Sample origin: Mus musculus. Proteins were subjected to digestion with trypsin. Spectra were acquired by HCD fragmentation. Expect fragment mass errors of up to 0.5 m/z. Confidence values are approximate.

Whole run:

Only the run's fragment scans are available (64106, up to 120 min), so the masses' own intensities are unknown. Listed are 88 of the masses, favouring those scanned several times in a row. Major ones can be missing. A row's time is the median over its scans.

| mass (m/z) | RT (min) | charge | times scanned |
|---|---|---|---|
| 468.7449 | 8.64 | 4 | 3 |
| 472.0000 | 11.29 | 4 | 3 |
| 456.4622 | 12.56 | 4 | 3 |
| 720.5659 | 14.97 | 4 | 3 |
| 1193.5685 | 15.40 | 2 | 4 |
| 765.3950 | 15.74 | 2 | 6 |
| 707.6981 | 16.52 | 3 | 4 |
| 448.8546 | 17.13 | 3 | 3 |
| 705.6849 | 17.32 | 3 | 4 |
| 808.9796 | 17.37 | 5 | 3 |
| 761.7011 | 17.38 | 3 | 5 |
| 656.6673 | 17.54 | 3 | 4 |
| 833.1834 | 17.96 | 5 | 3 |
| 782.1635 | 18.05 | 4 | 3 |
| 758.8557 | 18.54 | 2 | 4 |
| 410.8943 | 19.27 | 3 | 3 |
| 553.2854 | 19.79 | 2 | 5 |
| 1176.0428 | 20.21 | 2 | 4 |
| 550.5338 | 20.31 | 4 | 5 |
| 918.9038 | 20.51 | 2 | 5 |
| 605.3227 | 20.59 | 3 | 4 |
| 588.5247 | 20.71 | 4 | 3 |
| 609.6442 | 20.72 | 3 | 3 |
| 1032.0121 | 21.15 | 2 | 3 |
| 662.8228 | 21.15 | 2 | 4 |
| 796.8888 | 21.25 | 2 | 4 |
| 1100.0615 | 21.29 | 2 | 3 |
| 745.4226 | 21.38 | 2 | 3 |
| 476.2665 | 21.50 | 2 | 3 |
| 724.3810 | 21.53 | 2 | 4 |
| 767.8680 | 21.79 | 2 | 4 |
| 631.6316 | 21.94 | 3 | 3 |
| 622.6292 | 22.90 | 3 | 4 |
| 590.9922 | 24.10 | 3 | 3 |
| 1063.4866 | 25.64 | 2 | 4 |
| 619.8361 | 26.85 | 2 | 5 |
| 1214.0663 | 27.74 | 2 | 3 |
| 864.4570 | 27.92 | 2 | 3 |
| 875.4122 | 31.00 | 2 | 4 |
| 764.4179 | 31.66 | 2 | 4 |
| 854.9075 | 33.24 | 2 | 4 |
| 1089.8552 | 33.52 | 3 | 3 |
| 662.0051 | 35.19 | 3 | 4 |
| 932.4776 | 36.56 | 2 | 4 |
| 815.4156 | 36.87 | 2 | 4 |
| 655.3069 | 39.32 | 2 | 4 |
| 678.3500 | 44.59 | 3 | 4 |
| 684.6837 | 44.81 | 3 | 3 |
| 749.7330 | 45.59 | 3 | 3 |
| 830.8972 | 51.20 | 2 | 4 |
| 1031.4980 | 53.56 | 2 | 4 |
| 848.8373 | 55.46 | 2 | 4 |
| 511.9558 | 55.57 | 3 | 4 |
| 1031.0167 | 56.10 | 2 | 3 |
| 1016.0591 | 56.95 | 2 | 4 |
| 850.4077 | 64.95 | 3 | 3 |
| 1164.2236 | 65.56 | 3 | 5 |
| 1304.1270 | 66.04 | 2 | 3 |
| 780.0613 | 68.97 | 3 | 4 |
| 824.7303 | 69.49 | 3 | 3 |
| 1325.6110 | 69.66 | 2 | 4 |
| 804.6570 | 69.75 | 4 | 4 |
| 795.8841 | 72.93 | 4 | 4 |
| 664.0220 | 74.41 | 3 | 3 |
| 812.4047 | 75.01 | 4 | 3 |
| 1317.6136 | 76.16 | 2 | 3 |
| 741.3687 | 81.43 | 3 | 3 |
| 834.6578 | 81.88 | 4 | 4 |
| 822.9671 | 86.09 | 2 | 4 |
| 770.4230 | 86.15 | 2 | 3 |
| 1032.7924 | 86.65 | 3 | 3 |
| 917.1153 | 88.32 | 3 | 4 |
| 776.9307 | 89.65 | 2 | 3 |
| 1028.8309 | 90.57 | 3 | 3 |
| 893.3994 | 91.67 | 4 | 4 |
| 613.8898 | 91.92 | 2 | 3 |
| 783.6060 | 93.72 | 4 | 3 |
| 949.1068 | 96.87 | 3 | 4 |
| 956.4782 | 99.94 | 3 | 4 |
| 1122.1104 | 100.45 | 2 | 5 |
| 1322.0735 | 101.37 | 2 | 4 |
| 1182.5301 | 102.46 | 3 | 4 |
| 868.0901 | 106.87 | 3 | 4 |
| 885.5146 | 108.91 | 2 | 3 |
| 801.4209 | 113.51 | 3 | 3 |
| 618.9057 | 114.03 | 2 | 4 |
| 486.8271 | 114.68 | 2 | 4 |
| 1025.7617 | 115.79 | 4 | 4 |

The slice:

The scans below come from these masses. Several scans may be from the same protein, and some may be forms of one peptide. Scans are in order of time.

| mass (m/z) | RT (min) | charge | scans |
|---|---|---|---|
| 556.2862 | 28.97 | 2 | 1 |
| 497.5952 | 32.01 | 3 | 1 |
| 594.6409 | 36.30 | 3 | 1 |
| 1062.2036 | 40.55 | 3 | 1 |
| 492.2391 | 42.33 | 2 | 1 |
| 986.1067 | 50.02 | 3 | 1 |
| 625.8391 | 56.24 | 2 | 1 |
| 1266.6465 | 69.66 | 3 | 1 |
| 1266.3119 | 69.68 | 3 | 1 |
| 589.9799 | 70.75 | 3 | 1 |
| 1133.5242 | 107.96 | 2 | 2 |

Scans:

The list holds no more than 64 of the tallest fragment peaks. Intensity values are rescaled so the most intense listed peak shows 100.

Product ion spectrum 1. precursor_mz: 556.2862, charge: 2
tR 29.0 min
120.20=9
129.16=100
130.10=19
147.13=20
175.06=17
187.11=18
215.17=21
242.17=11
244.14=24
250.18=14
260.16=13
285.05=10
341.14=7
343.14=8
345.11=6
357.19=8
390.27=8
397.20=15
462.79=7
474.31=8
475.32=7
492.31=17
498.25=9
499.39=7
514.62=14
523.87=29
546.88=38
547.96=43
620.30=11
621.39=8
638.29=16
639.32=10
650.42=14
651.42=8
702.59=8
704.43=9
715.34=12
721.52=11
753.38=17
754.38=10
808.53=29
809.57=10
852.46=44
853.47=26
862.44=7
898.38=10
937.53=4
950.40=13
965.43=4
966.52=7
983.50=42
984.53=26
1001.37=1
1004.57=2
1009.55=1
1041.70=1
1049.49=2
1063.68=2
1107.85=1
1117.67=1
Explained peaks: {"y1 +K": 147.13, "y2 +C": 250.18, "y3 +F": 397.20, "y5 +QL": 638.29, "y6 +D": 753.38, "y7 +V": 852.46, "y8 +M": 983.50, "b2 +KM": 260.16, "b4 +VD": 474.31, "b6 +QL": 715.34, "b7 +F": 862.44, "y1-H2O": 129.16, "y5-H2O": 620.30, "y8-NH3": 966.52, "b2-H2O": 242.17, "b3-H2O": 341.14, "a8": 937.53, "y8^2 or y4-H2O": 492.31, "prec-H2O^2": 546.88, "immonium F": 120.20, "y6 iso1": 754.38, "y7 iso1": 853.47, "y8 iso1": 984.53}
Rank 1: KMVDQLFCK [99%]
Protein: General transcription factor II-I (Gtf2i, Q9ESZ8)

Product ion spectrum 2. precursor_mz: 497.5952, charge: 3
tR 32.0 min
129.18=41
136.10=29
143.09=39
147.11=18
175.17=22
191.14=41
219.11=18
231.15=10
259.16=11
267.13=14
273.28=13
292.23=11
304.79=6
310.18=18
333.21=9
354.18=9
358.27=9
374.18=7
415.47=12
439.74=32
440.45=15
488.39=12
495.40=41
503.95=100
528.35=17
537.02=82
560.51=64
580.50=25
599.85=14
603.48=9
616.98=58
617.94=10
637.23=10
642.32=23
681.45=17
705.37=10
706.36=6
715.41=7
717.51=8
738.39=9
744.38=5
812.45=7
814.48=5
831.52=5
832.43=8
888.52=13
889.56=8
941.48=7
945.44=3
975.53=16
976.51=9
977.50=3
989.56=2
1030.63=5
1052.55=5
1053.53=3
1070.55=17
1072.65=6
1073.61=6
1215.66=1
Explained peaks: {"y1 +K": 147.11, "y7": 744.38, "y8 +S": 831.52, "y9 +G": 888.52, "y10 +S": 975.53, "y10^2": 488.39, "y11 +P": 1072.65, "y11^2": 537.02, "y11^3": 358.27, "y12^2 +S": 580.50, "y13^2 +L": 637.23, "b2 +SM": 219.11, "b6": 603.48, "y1-H2O": 129.18, "y8-NH3": 814.48, "b7-H2O": 642.32, "b9-H2O": 832.43, "a2": 191.14, "y9 iso1": 889.56, "y10 iso1": 976.51}
Rank 1: SMLSPSGSCGPIKVK [99%]
Protein: General transcription factor II-I (Gtf2i, Q9ESZ8)

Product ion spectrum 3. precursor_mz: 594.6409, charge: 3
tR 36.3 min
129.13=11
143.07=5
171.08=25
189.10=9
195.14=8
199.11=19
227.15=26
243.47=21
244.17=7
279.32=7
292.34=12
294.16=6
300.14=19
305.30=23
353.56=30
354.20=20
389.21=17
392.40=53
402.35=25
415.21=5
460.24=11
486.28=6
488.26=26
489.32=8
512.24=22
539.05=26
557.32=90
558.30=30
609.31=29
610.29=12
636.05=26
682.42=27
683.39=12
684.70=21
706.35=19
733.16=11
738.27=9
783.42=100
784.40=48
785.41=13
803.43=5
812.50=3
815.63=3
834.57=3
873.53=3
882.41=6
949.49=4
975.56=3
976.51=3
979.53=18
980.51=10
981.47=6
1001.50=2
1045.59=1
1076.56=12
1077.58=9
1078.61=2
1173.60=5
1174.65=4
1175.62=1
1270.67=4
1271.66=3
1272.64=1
Explained peaks: {"y4": 389.21, "y4^2": 195.14, "y5 +A": 460.24, "y6 +P": 557.32, "y6^2": 279.32, "y8 +PE": 783.42, "y8^2": 392.40, "y10 +PV": 979.53, "y11 +P": 1076.56, "y11^2": 539.05, "y12 +P": 1173.60, "y13 +P": 1270.67, "y13^2": 636.05, "y14^2 +P": 684.70, "y15^2 +P": 733.16, "b2 +ST": 189.10, "b4 +EP": 415.21, "b5 +P": 512.24, "b6 +P": 609.31, "b6^2": 305.30, "b7 +P": 706.35, "b8 +P": 803.43, "b8^2": 402.35, "y1-H2O": 129.13, "b2-H2O": 171.08, "b3-H2O": 300.14, "y6 iso1": 558.30, "b6 iso1": 610.29, "y8 iso1": 784.40, "y10 iso1": 980.51, "y11 iso1": 1077.58, "y12 iso1": 1174.65, "y13 iso1": 1271.66}
Rank 1: STEPPPPPPVPEPANAGK [99%]
Protein: General transcription factor II-I (Gtf2i, Q9ESZ8)

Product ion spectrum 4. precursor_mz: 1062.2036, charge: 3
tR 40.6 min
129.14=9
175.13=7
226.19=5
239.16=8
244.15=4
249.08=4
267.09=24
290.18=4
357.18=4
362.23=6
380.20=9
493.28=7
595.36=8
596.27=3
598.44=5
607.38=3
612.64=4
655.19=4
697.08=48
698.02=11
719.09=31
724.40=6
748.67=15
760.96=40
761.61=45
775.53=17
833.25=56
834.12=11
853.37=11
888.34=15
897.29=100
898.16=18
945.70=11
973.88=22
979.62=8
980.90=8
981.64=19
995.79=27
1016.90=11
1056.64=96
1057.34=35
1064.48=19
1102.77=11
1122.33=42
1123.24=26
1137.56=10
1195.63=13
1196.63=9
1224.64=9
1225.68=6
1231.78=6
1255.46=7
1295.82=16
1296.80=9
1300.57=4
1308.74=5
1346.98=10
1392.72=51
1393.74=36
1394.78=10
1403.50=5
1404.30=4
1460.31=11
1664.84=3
Explained peaks: {"y1 +R": 175.13, "y4 +WYA": 595.36, "y5 +E": 724.40, "y6 +E": 853.37, "y7 +K": 981.64, "y9 +GV": 1137.56, "y10 +S": 1224.64, "y12 +PA": 1392.72, "y12^2": 697.08, "y13^2 +K": 760.96, "y17^2": 995.79, "y23^2": 1346.98, "y24^2 +L": 1403.50, "y25^3 +L": 973.88, "y26^3 +E": 1016.90, "b2 +HE": 267.09, "b3 +L": 380.20, "b4 +L": 493.28, "b5 +N": 607.38, "b11": 1308.74, "b11^2": 655.19, "b12^2 +Q": 719.09, "b13^2 +L": 775.53, "b14 +D": 1664.84, "b14^2": 833.25, "b15^2 +K": 897.29, "b16^2 +P": 945.70, "b20^2": 1102.77, "b2-H2O": 249.08, "b3-H2O": 362.23, "a2": 239.16, "b10 or y20^2": 1195.63, "y11 or b23^2": 1295.82, "prec-H2O^3": 1056.64, "y4 iso1": 596.27, "y10 iso1": 1225.68, "y12 iso1": 1393.74}
Rank 1: HELLNSTREDLQLDKPASGVKEEWYAR [99%]
Protein: General transcription factor II-I (Gtf2i, Q9ESZ8)

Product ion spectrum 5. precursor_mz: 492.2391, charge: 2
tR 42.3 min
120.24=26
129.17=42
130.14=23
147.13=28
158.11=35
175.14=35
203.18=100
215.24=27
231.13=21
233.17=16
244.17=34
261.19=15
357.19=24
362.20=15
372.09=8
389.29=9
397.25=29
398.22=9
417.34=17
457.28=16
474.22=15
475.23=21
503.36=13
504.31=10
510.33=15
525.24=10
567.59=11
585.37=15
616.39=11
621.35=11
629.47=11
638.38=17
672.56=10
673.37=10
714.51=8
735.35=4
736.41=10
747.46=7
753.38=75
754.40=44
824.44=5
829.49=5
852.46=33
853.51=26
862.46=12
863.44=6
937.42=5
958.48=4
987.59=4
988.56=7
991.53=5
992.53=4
Relative to scan 1, the neutral mass is about 128.09 Da lighter. The peaks in common include scan 1's y1, y3, y5, y6 and y7.
Explained peaks: {"y1 +K": 147.13, "y3 +FC": 397.25, "y4 +L": 510.33, "y5 +Q": 638.38, "y6 +D": 753.38, "y7 +V": 852.46, "b2 +MV": 231.13, "b4 +DQ": 474.22, "y1-H2O": 129.17, "y2-NH3": 233.17, "y5-NH3": 621.35, "y6-H2O": 735.35, "y6-NH3": 736.41, "b4-NH3": 457.28, "a2": 203.18, "immonium F": 120.24, "y3 iso1": 398.22, "y6 iso1": 754.40}
Rank 1: MVDQLFCK [99%]
Protein: General transcription factor II-I (Gtf2i, Q9ESZ8)

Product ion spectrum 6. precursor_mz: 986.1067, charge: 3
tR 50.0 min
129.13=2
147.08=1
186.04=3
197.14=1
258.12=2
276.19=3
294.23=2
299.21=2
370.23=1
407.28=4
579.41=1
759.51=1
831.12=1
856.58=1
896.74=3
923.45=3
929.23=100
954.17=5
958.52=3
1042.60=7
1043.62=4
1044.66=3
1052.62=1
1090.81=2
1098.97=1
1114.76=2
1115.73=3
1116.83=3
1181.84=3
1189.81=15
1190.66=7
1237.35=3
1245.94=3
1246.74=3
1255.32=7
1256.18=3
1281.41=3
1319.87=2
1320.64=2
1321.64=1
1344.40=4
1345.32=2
Explained peaks: {"y2 +EK": 276.19, "y20^2": 1189.81, "y21^2 +L": 1245.94, "y23^2 +PV": 1344.40, "y24^3 +P": 929.23, "y1-H2O": 129.13}
Rank 1: TAPPVLPTGYDSEEEEESRPMSYDEK [90%]
Protein: Bromodomain-containing protein 2 (Brd2, Q7JJ13)

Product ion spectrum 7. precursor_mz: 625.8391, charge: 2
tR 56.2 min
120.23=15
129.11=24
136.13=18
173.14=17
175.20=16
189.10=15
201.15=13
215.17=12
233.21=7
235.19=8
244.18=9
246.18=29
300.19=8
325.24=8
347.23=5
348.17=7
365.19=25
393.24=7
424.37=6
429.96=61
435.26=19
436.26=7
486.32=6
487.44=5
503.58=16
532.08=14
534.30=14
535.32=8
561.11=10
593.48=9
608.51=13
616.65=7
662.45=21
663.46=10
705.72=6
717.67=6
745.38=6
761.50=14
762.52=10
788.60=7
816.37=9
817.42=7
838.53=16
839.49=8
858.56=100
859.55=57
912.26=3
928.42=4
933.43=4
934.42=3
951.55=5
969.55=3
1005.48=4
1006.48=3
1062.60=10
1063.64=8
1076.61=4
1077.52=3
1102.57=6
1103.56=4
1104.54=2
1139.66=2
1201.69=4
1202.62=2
Explained peaks: {"y1 +R": 175.20, "y3 +PY": 435.26, "y4 +V": 534.30, "y5 +K": 662.45, "y6 +V": 761.50, "y7 +P": 858.56, "y7^2": 429.96, "y8 +F": 1005.48, "y8^2": 503.58, "y9 +G": 1062.60, "y9^2": 532.08, "b2 +GM": 189.10, "b3 +G": 246.18, "b4 +F": 393.24, "b8": 816.37, "b10 +PY": 1076.61, "a4": 365.19, "immonium F": 120.23, "immonium Y": 136.13, "y3 iso1": 436.26, "y5 iso1": 663.46, "y7 iso1": 859.55, "y8 iso1": 1006.48, "y9 iso1": 1063.64, "b10 iso1": 1077.52}
Rank 1: GMGFPVKVPYR [99%]
Protein: General transcription factor II-I (Gtf2i, Q9ESZ8)

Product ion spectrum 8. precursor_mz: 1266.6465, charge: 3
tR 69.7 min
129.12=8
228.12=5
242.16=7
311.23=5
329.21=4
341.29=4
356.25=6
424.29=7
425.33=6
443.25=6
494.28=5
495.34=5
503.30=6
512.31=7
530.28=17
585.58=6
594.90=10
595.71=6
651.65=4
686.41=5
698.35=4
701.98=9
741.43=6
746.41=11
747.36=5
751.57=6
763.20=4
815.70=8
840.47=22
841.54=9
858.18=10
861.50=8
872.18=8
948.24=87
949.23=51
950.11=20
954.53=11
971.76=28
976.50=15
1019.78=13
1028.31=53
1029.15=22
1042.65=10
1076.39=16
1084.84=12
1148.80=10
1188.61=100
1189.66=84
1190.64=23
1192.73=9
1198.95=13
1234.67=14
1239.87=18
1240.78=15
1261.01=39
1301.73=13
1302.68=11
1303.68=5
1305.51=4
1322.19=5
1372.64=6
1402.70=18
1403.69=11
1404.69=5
Explained peaks: {"y4": 503.30, "y6 +NE": 746.41, "y7 +D": 861.50, "y8 +D": 976.50, "y10 +PD": 1188.61, "y10^2": 594.90, "y11 +I": 1301.73, "y12 +T": 1402.70, "y12^2": 701.98, "y13^2 +V": 751.57, "y15^2 +IQ": 872.18, "b2 +KI": 242.16, "b3 +N": 356.25, "b4 +S": 443.25, "b5 +S": 530.28, "b7 +PN": 741.43, "b8 +V": 840.47, "b9 +N": 954.53, "b14^2": 686.41, "b17^2 +VED": 858.18, "b19^2 +LN": 971.76, "b20^2 +I": 1028.31, "b21^2 +I": 1084.84, "b22^2 +Q": 1148.80, "y1-H2O": 129.12, "y3-H2O": 329.21, "b5-H2O": 512.31, "b24-H2O^2": 1239.87, "y28^3 or b20-NH3^2": 1019.78, "y6 iso1": 747.36, "b8 iso1": 841.54, "y10 iso1": 1189.66, "y11 iso1": 1302.68, "y12 iso1": 1403.69}
Rank 1: KINSSPNVNTTASGVEDLNIIQVTIPDDDNERLSK via the M+1 peak [75%]; or KINSSPNVNTTASGVEDLN[Deamidated]IIQVTIPDDDNERLSK [5%]
Protein: General transcription factor II-I (Gtf2i, Q9ESZ8)

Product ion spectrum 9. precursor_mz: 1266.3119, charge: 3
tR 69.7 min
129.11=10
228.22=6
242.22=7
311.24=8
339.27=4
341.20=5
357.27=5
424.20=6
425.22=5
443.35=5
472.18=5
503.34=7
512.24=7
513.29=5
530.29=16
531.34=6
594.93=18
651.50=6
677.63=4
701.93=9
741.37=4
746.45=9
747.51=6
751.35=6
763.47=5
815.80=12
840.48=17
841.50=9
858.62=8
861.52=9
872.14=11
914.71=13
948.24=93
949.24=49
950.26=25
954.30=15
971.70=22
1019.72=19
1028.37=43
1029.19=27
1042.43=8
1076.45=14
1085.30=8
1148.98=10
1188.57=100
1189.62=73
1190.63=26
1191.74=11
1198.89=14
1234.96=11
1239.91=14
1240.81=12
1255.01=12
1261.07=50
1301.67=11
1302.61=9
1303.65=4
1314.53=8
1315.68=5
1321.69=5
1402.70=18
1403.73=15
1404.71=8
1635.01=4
Explained peaks: {"y4": 503.34, "y6 +NE": 746.45, "y7 +D": 861.52, "y10 +PDD": 1188.57, "y10^2": 594.93, "y11 +I": 1301.67, "y12 +T": 1402.70, "y12^2": 701.93, "y13^2 +V": 751.35, "y15^2 +IQ": 872.14, "y26^3": 948.24, "b2 +KI": 242.22, "b4 +NS": 443.35, "b5 +S": 530.29, "b7 +PN": 741.37, "b8 +V": 840.48, "b18^2": 914.71, "b19^2 +N": 971.70, "b20^2 +I": 1028.37, "b22^2 +IQ": 1148.98, "y1-H2O": 129.11, "b3-NH3": 339.27, "b5-H2O": 512.24, "b24-H2O^2": 1239.91, "y28^3 or b20-NH3^2": 1019.72, "b5 iso1": 531.34, "b8 iso1": 841.50, "y10 iso1": 1189.62, "y11 iso1": 1302.61, "y12 iso1": 1403.73}
Rank 1: KINSSPNVNTTASGVEDLNIIQVTIPDDDNERLSK [99%]
Protein: General transcription factor II-I (Gtf2i, Q9ESZ8)

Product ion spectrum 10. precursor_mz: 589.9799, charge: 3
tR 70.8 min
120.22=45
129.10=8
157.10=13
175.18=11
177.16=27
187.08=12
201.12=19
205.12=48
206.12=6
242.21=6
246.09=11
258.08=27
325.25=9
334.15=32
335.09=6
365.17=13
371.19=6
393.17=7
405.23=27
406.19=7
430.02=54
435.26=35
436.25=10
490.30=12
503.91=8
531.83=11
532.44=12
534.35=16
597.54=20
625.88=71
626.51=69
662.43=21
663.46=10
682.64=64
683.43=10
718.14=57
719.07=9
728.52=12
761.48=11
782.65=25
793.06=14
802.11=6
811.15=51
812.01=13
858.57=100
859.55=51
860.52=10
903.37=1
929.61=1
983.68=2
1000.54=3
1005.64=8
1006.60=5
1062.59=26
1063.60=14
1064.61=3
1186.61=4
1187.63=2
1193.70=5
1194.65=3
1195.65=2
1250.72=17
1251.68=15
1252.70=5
Against scan 7, this peptide measures about 517.25 Da heavier. The peaks in common include scan 7's y4, y5, y6, y7, y7^2, y8, y9 and y9^2.
Explained peaks: {"y1 +R": 175.18, "y3 +PY": 435.26, "y4 +V": 534.35, "y5 +K": 662.43, "y6 +V": 761.48, "y7 +P": 858.57, "y7^2": 430.02, "y8 +F": 1005.64, "y9 +G": 1062.59, "y9^2": 531.83, "y10 +M": 1193.70, "y10^2": 597.54, "y11 +G": 1250.72, "y11^2": 625.88, "y12^2 +I": 682.64, "y13^2 +A": 718.14, "y14^2 +E": 782.65, "y15^2 +G": 811.15, "b2 +FG": 205.12, "b3 +E": 334.15, "b4 +A": 405.23, "y1-H2O": 157.10, "y15-H2O^2": 802.11, "b2-H2O": 187.08, "a2": 177.16, "a5": 490.30, "immonium F": 120.22, "b4 iso1": 406.19, "y3 iso1": 436.25, "y5 iso1": 663.46, "y7 iso1": 859.55, "y8 iso1": 1006.60, "y9 iso1": 1063.60, "y10 iso1": 1194.65, "y11 iso1": 1251.68}
Rank 1: FGEAIGMGFPVKVPYR [99%]
Protein: General transcription factor II-I (Gtf2i, Q9ESZ8)

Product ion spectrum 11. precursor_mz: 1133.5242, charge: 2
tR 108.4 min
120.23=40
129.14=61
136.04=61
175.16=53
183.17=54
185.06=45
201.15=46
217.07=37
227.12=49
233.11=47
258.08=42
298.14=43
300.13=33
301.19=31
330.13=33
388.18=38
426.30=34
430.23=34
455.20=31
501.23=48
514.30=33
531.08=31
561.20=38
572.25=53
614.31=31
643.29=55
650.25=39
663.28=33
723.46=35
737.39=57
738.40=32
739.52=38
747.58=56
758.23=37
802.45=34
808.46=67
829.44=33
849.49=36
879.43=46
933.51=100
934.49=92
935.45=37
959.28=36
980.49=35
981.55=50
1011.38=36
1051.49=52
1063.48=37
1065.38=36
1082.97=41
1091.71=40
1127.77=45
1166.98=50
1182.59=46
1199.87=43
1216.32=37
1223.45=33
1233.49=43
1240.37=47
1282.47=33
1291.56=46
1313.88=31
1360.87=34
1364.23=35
Explained peaks: {"y1 +R": 175.16, "b6": 643.29, "b7 +D": 758.23, "b10 +VPP": 1051.49}
Rank 1: KINTEGDVPPSMSGSCAVCVDR via the M+1 peak [40%]
Protein: Kelch domain-containing protein 2 (Klhdc2, Q4G5Y1), if the peptide is right

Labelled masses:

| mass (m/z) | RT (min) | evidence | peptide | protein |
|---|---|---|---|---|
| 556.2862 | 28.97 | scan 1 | KMVDQLFCK | Gtf2i |
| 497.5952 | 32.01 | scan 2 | SMLSPSGSCGPIKVK | Gtf2i |
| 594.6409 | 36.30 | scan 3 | STEPPPPPPVPEPANAGK | Gtf2i |
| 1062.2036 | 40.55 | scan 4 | HELLNSTREDLQLDKPASGVKEEWYAR | Gtf2i |
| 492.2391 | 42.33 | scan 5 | MVDQLFCK | Gtf2i |
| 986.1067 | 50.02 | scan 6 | TAPPVLPTGYDSEEEEESRPMSYDEK | Brd2 |
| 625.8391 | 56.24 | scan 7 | GMGFPVKVPYR | Gtf2i |
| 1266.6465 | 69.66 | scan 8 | KINSSPNVNTTASGVEDLNIIQVTIPDDDNERLSK via the M+1 peak (uncertain) | Gtf2i |
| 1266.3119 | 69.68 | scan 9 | KINSSPNVNTTASGVEDLNIIQVTIPDDDNERLSK | Gtf2i |
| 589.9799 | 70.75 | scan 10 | FGEAIGMGFPVKVPYR | Gtf2i |
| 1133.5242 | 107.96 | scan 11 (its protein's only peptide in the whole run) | KINTEGDVPPSMSGSCAVCVDR via the M+1 peak (only a guess) | Klhdc2, if the peptide is right (rests on one peptide) |

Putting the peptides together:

- Scans 1, 2, 3, 4, 5, 7, 8, 9 and 10: 8 peptides of General transcription factor II-I (Gtf2i, Q9ESZ8). These scans cover residues 207-221, 326-343, 436-462, 468-476, 827-861 and 880-895 of its 998 residues.